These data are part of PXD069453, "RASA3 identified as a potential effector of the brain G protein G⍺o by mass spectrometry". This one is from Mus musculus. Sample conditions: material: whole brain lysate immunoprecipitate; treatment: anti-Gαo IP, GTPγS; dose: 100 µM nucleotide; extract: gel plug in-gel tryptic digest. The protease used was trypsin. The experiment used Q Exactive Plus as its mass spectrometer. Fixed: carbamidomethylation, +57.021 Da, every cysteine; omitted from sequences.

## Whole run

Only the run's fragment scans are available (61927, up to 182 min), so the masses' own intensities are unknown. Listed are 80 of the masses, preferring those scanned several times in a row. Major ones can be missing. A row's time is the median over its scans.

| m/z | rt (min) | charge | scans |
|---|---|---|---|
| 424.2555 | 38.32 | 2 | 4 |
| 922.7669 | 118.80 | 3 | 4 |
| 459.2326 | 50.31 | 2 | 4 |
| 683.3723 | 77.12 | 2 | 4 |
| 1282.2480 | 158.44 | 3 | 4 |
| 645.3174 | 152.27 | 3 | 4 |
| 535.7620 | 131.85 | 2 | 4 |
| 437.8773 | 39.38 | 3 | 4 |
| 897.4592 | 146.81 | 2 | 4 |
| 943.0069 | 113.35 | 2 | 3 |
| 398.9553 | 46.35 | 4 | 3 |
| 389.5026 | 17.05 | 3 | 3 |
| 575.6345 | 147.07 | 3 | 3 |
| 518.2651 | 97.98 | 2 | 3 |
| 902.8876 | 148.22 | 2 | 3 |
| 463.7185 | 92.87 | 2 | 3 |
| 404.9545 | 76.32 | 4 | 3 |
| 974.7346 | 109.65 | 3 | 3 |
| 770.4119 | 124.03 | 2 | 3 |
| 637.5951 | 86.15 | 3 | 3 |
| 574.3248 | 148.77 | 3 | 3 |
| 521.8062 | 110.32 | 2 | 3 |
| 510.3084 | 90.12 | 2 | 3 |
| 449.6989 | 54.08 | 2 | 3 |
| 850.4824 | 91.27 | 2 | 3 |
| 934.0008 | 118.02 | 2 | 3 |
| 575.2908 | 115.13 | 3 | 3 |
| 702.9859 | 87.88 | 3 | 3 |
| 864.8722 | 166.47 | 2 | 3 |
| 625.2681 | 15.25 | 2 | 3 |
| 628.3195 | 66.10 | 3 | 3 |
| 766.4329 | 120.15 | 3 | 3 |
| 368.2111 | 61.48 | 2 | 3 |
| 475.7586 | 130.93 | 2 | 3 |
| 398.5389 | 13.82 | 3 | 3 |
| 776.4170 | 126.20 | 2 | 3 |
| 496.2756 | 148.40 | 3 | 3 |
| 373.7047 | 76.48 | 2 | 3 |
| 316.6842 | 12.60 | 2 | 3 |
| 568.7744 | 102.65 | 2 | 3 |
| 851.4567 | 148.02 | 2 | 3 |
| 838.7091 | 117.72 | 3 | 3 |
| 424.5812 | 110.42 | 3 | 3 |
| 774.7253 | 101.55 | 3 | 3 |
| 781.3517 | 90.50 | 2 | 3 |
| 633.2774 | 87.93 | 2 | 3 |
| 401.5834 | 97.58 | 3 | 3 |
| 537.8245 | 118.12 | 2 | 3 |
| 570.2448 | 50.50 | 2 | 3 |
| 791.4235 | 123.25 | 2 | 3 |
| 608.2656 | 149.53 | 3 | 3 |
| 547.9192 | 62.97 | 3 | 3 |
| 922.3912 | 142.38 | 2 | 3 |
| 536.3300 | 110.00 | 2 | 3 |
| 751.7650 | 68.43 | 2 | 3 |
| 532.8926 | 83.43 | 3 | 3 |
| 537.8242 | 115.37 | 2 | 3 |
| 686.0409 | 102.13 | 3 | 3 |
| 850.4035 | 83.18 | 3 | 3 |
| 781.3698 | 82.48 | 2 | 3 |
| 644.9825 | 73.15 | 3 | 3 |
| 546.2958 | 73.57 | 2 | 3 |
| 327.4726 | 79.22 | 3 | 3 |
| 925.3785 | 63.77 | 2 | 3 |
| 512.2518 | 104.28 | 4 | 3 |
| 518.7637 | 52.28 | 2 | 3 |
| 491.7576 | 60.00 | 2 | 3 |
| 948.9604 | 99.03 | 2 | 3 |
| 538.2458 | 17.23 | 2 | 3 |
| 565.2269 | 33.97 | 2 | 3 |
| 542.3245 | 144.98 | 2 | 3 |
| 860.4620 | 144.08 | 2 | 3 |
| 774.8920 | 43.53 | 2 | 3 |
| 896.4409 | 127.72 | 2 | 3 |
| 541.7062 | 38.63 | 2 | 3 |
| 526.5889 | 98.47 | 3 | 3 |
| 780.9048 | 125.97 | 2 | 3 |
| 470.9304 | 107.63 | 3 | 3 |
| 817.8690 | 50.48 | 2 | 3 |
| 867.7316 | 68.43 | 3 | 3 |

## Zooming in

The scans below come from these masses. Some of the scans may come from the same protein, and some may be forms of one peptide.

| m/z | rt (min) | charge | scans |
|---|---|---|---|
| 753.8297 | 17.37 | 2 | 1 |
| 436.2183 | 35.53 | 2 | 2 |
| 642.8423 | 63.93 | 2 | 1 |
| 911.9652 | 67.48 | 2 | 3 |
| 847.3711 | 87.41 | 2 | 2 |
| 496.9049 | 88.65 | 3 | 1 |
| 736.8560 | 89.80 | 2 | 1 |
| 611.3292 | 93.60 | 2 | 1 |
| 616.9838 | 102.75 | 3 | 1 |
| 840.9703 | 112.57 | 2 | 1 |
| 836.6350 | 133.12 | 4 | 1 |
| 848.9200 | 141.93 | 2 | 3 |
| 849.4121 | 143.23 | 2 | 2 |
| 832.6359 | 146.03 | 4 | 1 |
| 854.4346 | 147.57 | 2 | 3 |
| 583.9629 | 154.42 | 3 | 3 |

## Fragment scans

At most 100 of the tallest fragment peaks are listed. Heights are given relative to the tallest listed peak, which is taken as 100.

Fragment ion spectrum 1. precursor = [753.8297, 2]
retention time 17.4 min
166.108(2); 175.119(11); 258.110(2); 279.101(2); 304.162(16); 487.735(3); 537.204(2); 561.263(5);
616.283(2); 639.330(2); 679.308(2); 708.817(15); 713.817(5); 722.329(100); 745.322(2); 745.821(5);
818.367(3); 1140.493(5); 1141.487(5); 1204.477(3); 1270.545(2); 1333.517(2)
Candidate: no reliable match

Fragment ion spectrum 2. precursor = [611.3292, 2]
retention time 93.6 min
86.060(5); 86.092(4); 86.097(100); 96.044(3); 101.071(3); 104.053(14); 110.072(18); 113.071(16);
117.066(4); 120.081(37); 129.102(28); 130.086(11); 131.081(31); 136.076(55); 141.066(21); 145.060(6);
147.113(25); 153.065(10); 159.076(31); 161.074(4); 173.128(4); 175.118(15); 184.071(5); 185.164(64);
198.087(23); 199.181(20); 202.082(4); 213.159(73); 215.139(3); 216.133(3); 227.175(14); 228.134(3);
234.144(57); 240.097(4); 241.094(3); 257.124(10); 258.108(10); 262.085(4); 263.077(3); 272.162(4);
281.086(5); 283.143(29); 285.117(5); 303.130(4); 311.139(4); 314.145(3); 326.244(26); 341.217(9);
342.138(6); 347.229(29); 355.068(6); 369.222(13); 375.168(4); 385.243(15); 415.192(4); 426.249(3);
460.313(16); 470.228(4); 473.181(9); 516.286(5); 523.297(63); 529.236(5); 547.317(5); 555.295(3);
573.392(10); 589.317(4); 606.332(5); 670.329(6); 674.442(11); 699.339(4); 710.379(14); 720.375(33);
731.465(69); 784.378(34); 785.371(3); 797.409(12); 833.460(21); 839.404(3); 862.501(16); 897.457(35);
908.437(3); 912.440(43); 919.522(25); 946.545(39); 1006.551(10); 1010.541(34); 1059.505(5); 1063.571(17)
Candidate: GTGSGMGTLLISK
Confidence: firm
What each peak is:
86.097 → imm(L/I)
731.465 → y7
234.144 → y2
131.081 → a2
159.076 → b2
347.229 → y3
129.102 → y1-H2O
919.522 → y9
147.113 → y1
198.087 → b3-H2O
141.066 → b2-H2O
199.181 → internal LL-CO
1063.571 → y11
862.501 → y8
460.313 → y4
385.243 → internal GTLL
227.175 → internal LL
104.053 → imm(M)
674.442 → y6
130.086 → y1-NH3
573.392 → y5
1006.551 → y10
473.181 → b6-H2O
145.060 → internal GS
342.138 → b5-H2O
285.117 → b4-H2O
184.071 → internal GSG-H2O
202.082 → internal GSG
272.162 → internal GTL
117.066 → internal GS-CO
303.130 → b4
216.133 → y2-H2O
215.139 → internal TL

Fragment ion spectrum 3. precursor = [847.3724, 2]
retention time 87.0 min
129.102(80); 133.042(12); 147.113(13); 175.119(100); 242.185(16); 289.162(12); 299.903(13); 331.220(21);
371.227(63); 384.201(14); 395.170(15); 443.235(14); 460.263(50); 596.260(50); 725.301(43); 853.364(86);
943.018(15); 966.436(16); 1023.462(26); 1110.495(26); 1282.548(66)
Candidate: not identified

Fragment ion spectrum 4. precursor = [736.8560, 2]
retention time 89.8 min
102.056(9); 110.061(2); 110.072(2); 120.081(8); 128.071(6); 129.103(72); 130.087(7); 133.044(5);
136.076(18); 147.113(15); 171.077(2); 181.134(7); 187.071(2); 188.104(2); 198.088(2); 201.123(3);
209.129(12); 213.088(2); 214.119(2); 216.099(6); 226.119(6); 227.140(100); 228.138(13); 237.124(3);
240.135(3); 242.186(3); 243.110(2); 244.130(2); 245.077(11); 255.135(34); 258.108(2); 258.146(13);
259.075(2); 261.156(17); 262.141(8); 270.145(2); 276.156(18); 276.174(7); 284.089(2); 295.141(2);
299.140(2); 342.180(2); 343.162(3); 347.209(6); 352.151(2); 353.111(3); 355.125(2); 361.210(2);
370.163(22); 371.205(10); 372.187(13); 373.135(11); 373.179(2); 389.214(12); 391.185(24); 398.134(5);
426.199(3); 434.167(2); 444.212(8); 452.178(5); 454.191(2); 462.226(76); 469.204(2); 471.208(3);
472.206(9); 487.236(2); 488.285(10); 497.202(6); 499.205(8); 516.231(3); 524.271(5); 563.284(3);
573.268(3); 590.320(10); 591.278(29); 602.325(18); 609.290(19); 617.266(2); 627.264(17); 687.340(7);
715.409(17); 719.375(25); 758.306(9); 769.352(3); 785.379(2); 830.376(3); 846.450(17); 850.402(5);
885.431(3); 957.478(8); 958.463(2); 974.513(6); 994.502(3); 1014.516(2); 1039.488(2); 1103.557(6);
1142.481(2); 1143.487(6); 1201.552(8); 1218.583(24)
Candidate: [Delta:H(2)C(2)]-EVDEQMLNVQNK
Confidence: good
What each peak is:
227.140 → a2
129.103 → y1-H2O
255.135 → b2
1218.583 → y10
370.163 → b3
602.325 → y5
627.264 → b5
846.450 → y7
715.409 → y6
261.156 → y2
147.113 → y1
372.187 → y3-NH3
389.214 → y3
373.135 → internal DEQ
488.285 → y4
371.205 → y3-H2O
102.056 → imm(E)
472.206 → internal VDEQ
758.306 → b6
499.205 → b4
957.478 → y8-NH3
1201.552 → y10-NH3
130.087 → y1-NH3
1103.557 → y9
974.513 → y8
128.071 → a1
237.124 → b2-H2O
471.208 → a4
355.125 → internal DEQ-H2O
244.130 → y2-NH3
352.151 → b3-H2O
342.180 → internal NVQ
487.236 → internal QMLN

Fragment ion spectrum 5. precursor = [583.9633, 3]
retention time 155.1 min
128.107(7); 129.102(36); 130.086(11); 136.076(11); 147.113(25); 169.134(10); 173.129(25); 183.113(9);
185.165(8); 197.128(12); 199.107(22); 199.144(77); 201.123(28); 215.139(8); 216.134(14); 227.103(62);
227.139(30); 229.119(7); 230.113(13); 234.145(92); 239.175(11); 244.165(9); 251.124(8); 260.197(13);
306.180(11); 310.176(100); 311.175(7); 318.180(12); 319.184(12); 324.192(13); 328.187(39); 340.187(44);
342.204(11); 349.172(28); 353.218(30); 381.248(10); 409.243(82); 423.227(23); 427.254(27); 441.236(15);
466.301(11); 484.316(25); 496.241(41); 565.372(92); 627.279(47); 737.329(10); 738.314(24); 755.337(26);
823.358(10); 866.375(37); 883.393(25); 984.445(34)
Candidate: [Acetyl]-ALTVPELTQQMFDSK
Confidence: good
What each peak is:
310.176 → b3-H2O
234.145 → y2
409.243 → b4-H2O
199.144 → a2
227.103 → internal PE
627.279 → y5
340.187 → internal PEL
496.241 → y4
328.187 → b3
866.375 → y7-NH3
129.102 → y1-H2O
984.445 → y8
227.139 → b2
201.123 → internal TV
349.172 → y3
427.254 → b4
755.337 → y6
883.393 → y7
173.129 → internal TV-CO
147.113 → y1
738.314 → y6-NH3
199.107 → internal PE-CO
441.236 → internal PELT
216.134 → y2-H2O
230.113 → internal TQ
197.128 → internal VP
130.086 → y1-NH3
169.134 → internal VP-CO
737.329 → y6-H2O
183.113 → internal TV-H2O
215.139 → internal LT

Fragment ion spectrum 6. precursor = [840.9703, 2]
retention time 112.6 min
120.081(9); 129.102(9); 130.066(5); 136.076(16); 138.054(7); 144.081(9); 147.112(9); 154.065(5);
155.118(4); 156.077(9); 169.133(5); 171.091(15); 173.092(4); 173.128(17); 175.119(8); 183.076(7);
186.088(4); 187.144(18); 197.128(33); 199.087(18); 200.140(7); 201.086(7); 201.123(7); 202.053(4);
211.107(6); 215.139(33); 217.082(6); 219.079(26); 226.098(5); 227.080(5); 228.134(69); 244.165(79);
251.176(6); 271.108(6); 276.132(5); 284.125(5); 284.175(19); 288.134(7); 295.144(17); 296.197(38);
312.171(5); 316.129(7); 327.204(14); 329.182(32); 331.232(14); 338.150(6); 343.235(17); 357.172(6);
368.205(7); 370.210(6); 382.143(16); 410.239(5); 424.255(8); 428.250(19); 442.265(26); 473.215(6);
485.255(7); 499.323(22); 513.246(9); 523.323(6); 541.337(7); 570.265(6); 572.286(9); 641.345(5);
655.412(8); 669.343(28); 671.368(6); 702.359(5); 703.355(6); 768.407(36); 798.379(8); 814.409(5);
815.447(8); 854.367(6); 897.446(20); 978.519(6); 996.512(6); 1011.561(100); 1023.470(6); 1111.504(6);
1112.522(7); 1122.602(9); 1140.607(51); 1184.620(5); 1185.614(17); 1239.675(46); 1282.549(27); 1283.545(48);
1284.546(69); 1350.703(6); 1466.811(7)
Candidate: ITVQVEPVCGVGVVPK
Confidence: firm
What each peak is:
1011.561 → y10
244.165 → y2
1140.607 → y11
1239.675 → y12
296.197 → b3-H2O
215.139 → b2
197.128 → b2-H2O
329.182 → internal TVQ
442.265 → b4
499.323 → y5
428.250 → internal TVQV
187.144 → a2
343.235 → y3
327.204 → internal VQV
513.246 → internal PVCGV
129.102 → y1-H2O
1122.602 → y11-H2O
147.112 → y1
424.255 → b4-H2O
815.447 → y8
655.412 → y7
541.337 → b5
1466.811 → y14
523.323 → b5-H2O
1350.703 → y13-NH3
570.265 → internal PVCGVG

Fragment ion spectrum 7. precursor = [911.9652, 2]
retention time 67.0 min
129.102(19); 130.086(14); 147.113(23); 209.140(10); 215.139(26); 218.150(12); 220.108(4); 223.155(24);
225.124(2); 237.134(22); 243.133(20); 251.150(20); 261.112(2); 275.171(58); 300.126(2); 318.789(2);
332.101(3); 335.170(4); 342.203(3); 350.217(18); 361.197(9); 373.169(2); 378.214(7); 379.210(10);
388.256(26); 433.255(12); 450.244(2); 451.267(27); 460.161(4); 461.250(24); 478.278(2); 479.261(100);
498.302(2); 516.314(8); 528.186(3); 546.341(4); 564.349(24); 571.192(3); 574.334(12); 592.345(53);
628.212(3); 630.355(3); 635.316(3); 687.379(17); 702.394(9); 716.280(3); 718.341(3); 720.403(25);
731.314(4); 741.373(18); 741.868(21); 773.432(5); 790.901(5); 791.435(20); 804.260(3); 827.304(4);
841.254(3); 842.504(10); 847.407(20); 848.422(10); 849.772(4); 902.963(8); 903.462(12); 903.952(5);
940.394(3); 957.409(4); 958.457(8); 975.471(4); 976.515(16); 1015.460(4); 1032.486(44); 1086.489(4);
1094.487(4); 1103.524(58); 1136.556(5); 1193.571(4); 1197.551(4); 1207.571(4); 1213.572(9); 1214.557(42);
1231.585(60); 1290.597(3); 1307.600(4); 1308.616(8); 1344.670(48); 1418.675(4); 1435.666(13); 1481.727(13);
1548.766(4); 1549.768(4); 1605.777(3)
Candidate: EIVHIQAGQCGNQIGAK
Confidence: tentative
Close rivals: EIVHLQAGQCGNQIGAK [tentative]
I/L variants: identical fragment masses.
What each peak is, taking the likeliest candidate:
479.261 → b4
1231.585 → y12
1103.524 → y11
275.171 → y3
592.345 → b5
1344.670 → y13
1032.486 → y10
1214.557 → y12-NH3
451.267 → a4
215.139 → a2
388.256 → y4
720.403 → b6
223.155 → internal HI-CO
461.250 → b4-H2O
564.349 → a5
147.113 → y1
237.134 → internal VH
741.868 → y14²⁺ iso1
243.133 → b2
251.150 → internal HI
847.407 → y8
791.435 → b7
129.102 → y1-H2O
350.217 → internal IVH
741.373 → y14²⁺
687.379 → y7
976.515 → b9
130.086 → y1-NH3
1481.727 → y14
1435.666 → b13
903.462 → prec-H2O²⁺ iso1
218.150 → y2
574.334 → b5-H2O
379.210 → internal HIQ
209.140 → internal VH-CO
702.394 → b6-H2O
516.314 → y5
902.963 → prec-H2O²⁺
790.901 → y15²⁺
1136.556 → b10
773.432 → b7-H2O
460.161 → internal QCGN
1086.489 → y11-NH3
1015.460 → y10-NH3
1549.768 → b14 iso1
975.471 → y9
1548.766 → b14
1193.571 → b11
718.341 → b13²⁺
332.101 → internal CGN
1605.777 → b15
1290.597 → b12-NH3
630.355 → y6
342.203 → b3
478.278 → internal VHIQ
450.244 → internal HIQA
225.124 → b2-H2O

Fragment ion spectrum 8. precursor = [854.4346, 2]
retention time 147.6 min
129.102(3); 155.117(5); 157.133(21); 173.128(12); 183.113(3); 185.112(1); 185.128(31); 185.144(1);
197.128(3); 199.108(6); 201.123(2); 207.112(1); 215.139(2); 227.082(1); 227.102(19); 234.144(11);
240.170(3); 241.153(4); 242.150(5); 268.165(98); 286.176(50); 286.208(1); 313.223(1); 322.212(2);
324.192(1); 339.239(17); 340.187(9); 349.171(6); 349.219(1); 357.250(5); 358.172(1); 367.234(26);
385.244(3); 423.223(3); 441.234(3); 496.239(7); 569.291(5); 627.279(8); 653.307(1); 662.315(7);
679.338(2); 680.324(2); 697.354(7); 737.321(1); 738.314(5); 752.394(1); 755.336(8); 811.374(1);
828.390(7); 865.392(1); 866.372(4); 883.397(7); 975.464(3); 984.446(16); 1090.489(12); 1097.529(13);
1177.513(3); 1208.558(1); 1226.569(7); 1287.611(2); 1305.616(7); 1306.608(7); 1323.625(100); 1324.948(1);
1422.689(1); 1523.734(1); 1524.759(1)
Compared with scan 5, this peptide measures about 42.01 Da lighter. The peaks in common include that scan's y2, y3, y4, y5, y6, y7 and y8. Moved by the same mass: scan 5's b2 to 185.128, b3 to 286.176, b4 to 385.244.
Candidate: ALTVPELTQQMFDSK
Confidence: firm
What each peak is:
1323.625 → y11
268.165 → b3-H2O
286.176 → b3
185.128 → b2
367.234 → b4-H2O
157.133 → a2
227.102 → internal PE
984.446 → y8
1097.529 → y9
173.128 → internal TV-CO
234.144 → y2
340.187 → internal PEL
755.336 → y6
627.279 → y5
662.315 → y11²⁺
496.239 → y4
1306.608 → y11-H2O iso1
697.354 → internal PELTQQ
1226.569 → y10
883.397 → y7
1305.616 → y11-H2O
199.108 → internal PE-CO
349.171 → y3
569.291 → internal PELTQ
738.314 → y6-NH3
357.250 → a4
866.372 → y7-NH3
441.234 → internal PELT
129.102 → y1-H2O
197.128 → internal VP
385.244 → b4
183.113 → internal TV-H2O
215.139 → internal LT
201.123 → internal TV
1208.558 → y10-H2O
1422.689 → y12
1523.734 → y13
737.321 → y6-H2O
653.307 → y11-H2O²⁺
865.392 → y7-H2O
358.172 → internal TQQ

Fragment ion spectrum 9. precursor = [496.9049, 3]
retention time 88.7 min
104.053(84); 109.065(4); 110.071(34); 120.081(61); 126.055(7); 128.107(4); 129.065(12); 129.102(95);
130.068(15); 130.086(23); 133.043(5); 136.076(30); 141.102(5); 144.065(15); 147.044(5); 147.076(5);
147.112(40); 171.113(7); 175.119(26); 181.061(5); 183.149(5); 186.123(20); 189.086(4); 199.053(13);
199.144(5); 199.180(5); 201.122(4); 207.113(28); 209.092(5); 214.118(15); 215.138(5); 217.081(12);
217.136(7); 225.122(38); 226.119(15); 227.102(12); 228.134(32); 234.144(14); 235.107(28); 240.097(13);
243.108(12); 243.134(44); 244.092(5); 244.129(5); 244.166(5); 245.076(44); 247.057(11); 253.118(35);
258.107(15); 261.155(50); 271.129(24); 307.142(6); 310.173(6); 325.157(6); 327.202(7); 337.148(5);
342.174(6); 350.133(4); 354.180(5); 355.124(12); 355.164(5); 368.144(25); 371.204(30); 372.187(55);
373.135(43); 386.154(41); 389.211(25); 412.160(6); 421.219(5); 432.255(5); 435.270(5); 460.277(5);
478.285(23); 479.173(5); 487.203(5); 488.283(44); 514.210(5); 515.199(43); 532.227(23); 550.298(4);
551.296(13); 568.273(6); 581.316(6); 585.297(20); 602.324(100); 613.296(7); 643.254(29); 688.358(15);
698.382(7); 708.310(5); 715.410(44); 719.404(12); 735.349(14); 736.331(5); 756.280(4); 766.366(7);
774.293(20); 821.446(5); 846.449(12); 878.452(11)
Against scan 4, this peptide measures about 16.00 Da heavier. Shared peaks include that scan's y1, y2, y3, y4, y5, y6 and y7. Shifted by that mass: scan 4's b2 to 271.129, b3 to 386.154, b4 to 515.199, b5 to 643.254, b6 to 774.293.
Candidate: [Acetyl]-EVDEQMLNVQNK
Confidence: fair
What each peak is:
602.324 → y5
129.102 → y1-H2O
104.053 → imm(M)
372.187 → y3-NH3
261.155 → y2
243.134 → a2
715.410 → y6
245.076 → internal DE
488.283 → y4
373.135 → internal DEQ
515.199 → b4
386.154 → b3
147.112 → y1
253.118 → b2-H2O
228.134 → internal LN
371.204 → y3-H2O
643.254 → b5
389.211 → y3
368.144 → b3-H2O
271.129 → b2
130.086 → y1-NH3
585.297 → y5-NH3
186.123 → internal NV-CO
774.293 → b6
144.065 → a1
258.107 → internal EQ
214.118 → internal NV
240.097 → internal EQ-H2O
217.081 → internal DE-CO
243.108 → internal QN
355.124 → internal DEQ-H2O
846.449 → y7
327.202 → internal LNV
698.382 → y6-NH3
342.174 → internal NVQ
244.129 → y2-NH3
487.203 → a4
756.280 → b6-H2O

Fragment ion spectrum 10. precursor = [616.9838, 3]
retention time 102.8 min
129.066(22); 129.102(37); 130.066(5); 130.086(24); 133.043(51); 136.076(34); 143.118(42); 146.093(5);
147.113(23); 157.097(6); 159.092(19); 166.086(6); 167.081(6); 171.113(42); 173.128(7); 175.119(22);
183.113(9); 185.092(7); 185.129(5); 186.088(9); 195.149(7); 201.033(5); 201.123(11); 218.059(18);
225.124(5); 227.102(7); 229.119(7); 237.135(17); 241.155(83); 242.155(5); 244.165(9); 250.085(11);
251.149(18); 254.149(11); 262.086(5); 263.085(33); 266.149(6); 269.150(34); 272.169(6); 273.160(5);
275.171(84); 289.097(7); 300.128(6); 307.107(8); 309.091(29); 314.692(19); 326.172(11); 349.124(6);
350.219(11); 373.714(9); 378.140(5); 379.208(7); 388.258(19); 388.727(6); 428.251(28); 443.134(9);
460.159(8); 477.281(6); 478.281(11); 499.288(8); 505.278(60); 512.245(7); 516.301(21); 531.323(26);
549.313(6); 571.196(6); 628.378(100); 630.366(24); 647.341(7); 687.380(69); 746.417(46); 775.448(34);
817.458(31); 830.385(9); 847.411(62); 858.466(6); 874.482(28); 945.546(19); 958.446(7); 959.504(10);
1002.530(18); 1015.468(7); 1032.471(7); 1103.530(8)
Candidate: [Delta:H(2)C(2)]-EIVHIQAGQCGNQIGAK
Confidence: tentative
Close rivals: [Delta:H(2)C(2)]-EIVHLQAGQCGNQIGAK [tentative]
I/L variants: identical fragment masses.
What each peak is, taking the likeliest candidate:
275.171 → y3
241.155 → a2
687.380 → y7
847.411 → y8
505.278 → b4
133.043 → imm(C(cam))
746.417 → b6
171.113 → internal IG
143.118 → internal IG-CO
129.102 → y1-H2O
269.150 → b2
817.458 → b7
874.482 → b8
630.366 → y6
130.086 → y1-NH3
147.113 → y1
129.066 → internal AG
388.258 → y4
251.149 → internal HI
1002.530 → b9
218.059 → internal CG
237.135 → internal VH
201.123 → y2-NH3
478.281 → internal VHIQ
350.219 → internal IVH
186.088 → internal GQ
830.385 → y8-NH3
373.714 → b6²⁺
460.159 → internal QCGN
1103.530 → y11
499.288 → y5-NH3
289.097 → internal QC
958.446 → y9-NH3
1015.468 → y10-NH3
379.208 → internal HIQ
477.281 → a4
300.128 → internal GNQ

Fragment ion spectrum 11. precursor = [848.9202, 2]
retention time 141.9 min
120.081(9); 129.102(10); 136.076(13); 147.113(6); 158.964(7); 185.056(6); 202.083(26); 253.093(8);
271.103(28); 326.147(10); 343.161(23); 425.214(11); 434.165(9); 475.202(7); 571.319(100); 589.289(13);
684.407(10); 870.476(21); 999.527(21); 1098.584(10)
Candidate: NSSYFVEWIPNNVK
Confidence: firm
What each peak is:
571.319 → y5
271.103 → b3-H2O
202.083 → b2
999.527 → y8
870.476 → y7
136.076 → imm(Y)
425.214 → internal PNNV
129.102 → y1-H2O
326.147 → internal PNN
1098.584 → y9
684.407 → y6
434.165 → b4-H2O
120.081 → imm(F)
147.113 → y1
185.056 → b2-NH3

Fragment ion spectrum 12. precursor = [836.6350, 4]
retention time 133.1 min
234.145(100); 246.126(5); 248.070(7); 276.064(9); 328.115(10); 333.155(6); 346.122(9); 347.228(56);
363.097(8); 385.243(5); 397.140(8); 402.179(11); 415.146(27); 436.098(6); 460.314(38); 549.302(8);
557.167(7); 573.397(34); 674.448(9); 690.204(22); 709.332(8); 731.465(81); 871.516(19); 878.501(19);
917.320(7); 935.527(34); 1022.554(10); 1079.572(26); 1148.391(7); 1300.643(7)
Compared with scan 2, the neutral mass is about 2121.87 Da heavier. Shared peaks include scan 2's y2, y3, y4, y5, y6 and y7.
Candidate: ESESCDCLQGFQLTHSLGGGTGSGM[Oxidation]GTLLISK
Confidence: good
What each peak is:
234.145 → y2
731.465 → y7
347.228 → y3
460.314 → y4
935.527 → y9
573.397 → y5
415.146 → b4-H2O
1079.572 → y11
690.204 → b6-H2O
878.501 → y8
402.179 → internal CLQ
1022.554 → y10
328.115 → b3-H2O
276.064 → internal CD
346.122 → b3
674.448 → y6
363.097 → internal SCD
248.070 → internal SC
1148.391 → b10-H2O
333.155 → internal QGF
436.098 → internal CDC
385.243 → internal GTLL

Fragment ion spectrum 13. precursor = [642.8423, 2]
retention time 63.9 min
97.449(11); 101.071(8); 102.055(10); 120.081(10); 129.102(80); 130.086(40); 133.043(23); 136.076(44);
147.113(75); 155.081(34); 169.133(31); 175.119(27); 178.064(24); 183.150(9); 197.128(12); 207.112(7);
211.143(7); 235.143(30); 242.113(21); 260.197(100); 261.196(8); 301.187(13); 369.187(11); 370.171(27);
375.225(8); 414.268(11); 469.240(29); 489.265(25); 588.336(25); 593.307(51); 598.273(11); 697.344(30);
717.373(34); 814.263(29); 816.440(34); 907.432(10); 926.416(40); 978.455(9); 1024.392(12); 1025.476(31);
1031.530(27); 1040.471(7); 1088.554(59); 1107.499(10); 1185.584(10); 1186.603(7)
Candidate: VPGSQVEVNDIK
Confidence: firm
What each peak is:
260.197 → y2
129.102 → y1-H2O
147.113 → y1
1088.554 → y10
593.307 → y11²⁺
130.086 → y1-NH3
816.440 → y7
155.081 → internal PG
717.373 → y6
169.133 → a2
1025.476 → b10
697.344 → b7
469.240 → b5
370.171 → internal PGSQ
1031.530 → y9
489.265 → y4
588.336 → y5
242.113 → internal PGS
197.128 → b2
102.055 → imm(E)
101.071 → imm(Q)
375.225 → y3

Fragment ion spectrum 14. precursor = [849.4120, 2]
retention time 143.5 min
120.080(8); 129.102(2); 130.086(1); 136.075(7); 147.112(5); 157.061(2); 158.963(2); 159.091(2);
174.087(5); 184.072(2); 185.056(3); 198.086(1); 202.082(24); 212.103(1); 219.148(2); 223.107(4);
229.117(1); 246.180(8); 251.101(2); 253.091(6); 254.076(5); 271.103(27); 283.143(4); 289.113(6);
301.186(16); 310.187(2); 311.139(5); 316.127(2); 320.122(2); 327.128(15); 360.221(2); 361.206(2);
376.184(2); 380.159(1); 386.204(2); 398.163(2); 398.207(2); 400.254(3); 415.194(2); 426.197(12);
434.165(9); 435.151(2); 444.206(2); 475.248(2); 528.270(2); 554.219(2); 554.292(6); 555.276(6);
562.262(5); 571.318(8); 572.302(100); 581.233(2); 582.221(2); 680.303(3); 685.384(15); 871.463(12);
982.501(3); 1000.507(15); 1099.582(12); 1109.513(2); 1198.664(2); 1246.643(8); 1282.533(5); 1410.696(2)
Relative to scan 11, this peptide measures about 0.98 Da heavier. The peaks in common include scan 11's b2 and y1. Moved by the same mass: that scan's y5 to 572.302, y6 to 685.384, y7 to 871.463, y8 to 1000.507, y9 to 1099.582.
Candidate: NSSYFVEWIPNN[Deamidated]VK
Confidence: fair
Close rivals: NSSYFVEWIPN[Deamidated]NVK [speculative]
Positional isomers that this scan does not fully resolve.
What each peak is, taking the likeliest candidate:
572.302 → y5
271.103 → b3-H2O
202.082 → b2
685.384 → y6
1000.507 → y8
327.128 → internal PNN[Deamidated]
426.197 → internal PNN[Deamidated]V
871.463 → y7
1099.582 → y9
434.165 → b4-H2O
120.080 → imm(F)
246.180 → y2
1246.643 → y10
136.075 → imm(Y)
289.113 → b3
555.276 → y5-NH3
147.112 → y1
311.139 → internal YF
174.087 → a2
562.262 → internal FVEW
283.143 → internal YF-CO
223.107 → internal SY-CO
982.501 → y8-H2O
680.303 → b6-H2O
185.056 → b2-NH3
159.091 → imm(W)
361.206 → y3
251.101 → internal SY
376.184 → internal FVE
435.151 → b4-NH3
582.221 → b5-NH3
129.102 → y1-H2O
581.233 → b5-H2O
475.248 → y4
415.194 → internal VEW
184.072 → b2-H2O
316.127 → internal EW
130.086 → y1-NH3
229.117 → internal VE
212.103 → internal PN

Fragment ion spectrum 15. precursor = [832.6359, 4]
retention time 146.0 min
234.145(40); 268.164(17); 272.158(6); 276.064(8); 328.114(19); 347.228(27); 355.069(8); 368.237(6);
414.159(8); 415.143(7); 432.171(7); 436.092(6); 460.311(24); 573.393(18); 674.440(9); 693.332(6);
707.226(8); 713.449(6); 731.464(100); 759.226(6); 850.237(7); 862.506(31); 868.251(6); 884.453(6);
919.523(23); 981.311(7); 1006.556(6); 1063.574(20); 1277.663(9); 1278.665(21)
Compared with scan 12, the neutral mass is about 16.00 Da lighter. Recurring here: scan 12's y2, y3, y4, y5, y6 and y7. Moved by the same mass: scan 12's y8 to 862.506, y9 to 919.523, y10 to 1006.556, y11 to 1063.574.
Candidate: ESESCDCLQGFQLTHSLGGGTGSGMGTLLISK
Confidence: good
What each peak is:
731.464 → y7
234.145 → y2
862.506 → y8
347.228 → y3
460.311 → y4
919.523 → y9
1278.665 → y14
1063.574 → y11
328.114 → b3-H2O
573.393 → y5
674.440 → y6
276.064 → internal CD
850.237 → b7-H2O
415.143 → b4-H2O
1006.556 → y10
713.449 → y7-H2O
436.092 → internal CDC
272.158 → internal GTL

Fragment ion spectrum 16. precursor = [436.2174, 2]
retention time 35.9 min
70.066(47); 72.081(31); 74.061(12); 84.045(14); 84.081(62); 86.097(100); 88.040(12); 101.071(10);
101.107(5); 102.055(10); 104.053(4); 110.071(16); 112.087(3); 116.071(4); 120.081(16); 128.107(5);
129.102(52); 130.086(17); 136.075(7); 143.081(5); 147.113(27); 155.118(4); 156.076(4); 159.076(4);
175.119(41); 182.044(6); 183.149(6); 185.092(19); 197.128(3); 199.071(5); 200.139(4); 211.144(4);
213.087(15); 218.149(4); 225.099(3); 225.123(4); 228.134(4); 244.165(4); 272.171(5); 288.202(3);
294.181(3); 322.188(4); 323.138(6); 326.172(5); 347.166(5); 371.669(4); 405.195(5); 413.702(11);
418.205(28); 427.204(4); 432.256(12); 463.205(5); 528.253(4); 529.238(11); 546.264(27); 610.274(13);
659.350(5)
Candidate: DPLQAGDR
Confidence: firm
What each peak is:
86.097 → imm(L/I)
70.066 → imm(P)
175.119 → y1
418.205 → y4
546.264 → y5
185.092 → a2
213.087 → b2
84.045 → imm(Q-NH3)
88.040 → a1
529.238 → y5-NH3
101.071 → imm(Q)
183.149 → internal PL-CO
347.166 → y3
326.172 → b3
659.350 → y6
211.144 → internal PL
528.253 → y5-H2O
112.087 → imm(R-NH3)

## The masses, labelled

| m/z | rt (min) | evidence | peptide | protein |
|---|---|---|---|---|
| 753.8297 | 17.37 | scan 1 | unknown | - |
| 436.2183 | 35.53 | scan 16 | DPLQAGDR | Adgrl1 |
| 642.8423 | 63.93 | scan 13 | VPGSQVEVNDIK | Srgap3 |
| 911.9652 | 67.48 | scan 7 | EIVHIQAGQCGNQIGAK (I or L uncertain) | Tubb2a (or a close relative) |
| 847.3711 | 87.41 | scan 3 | unknown | - |
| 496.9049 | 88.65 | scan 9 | [Acetyl]-EVDEQMLNVQNK (uncertain) | Tubb2a (or a close relative), if the peptide is right |
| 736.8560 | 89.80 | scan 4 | [Delta:H(2)C(2)]-EVDEQMLNVQNK | Tubb2a (or a close relative) |
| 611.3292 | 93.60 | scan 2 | GTGSGMGTLLISK | Tubb2a (or a close relative) |
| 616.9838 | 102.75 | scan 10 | [Delta:H(2)C(2)]-EIVHIQAGQCGNQIGAK (I or L uncertain) | Tubb2a (or a close relative) |
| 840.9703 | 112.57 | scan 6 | ITVQVEPVCGVGVVPK | Pip5k1c |
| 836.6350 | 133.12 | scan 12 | ESESCDCLQGFQLTHSLGGGTGSGM[Oxidation]GTLLISK | Tubb2a (or a close relative) |
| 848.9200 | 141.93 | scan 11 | NSSYFVEWIPNNVK | Tubb2a (or a close relative) |
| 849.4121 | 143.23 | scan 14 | NSSYFVEWIPNN[Deamidated]VK (site uncertain) | Tubb2a (or a close relative) |
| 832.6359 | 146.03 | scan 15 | ESESCDCLQGFQLTHSLGGGTGSGMGTLLISK | Tubb2a (or a close relative) |
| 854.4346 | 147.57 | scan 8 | ALTVPELTQQMFDSK | Tubb2a (or a close relative) |
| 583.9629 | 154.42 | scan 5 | [Acetyl]-ALTVPELTQQMFDSK | Tubb2a (or a close relative) |

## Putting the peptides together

- Scans 2, 4, 5, 7, 8, 10, 11, 12, 14 and 15: 6 peptides of Tubulin beta-2A chain (Tubb2a, Q7TMM9). These scans cover residues 3-19, 123-154, 283-297 and 325-350 of its 445 residues. Each could also come from a close relative. Scan 9 may belong here too.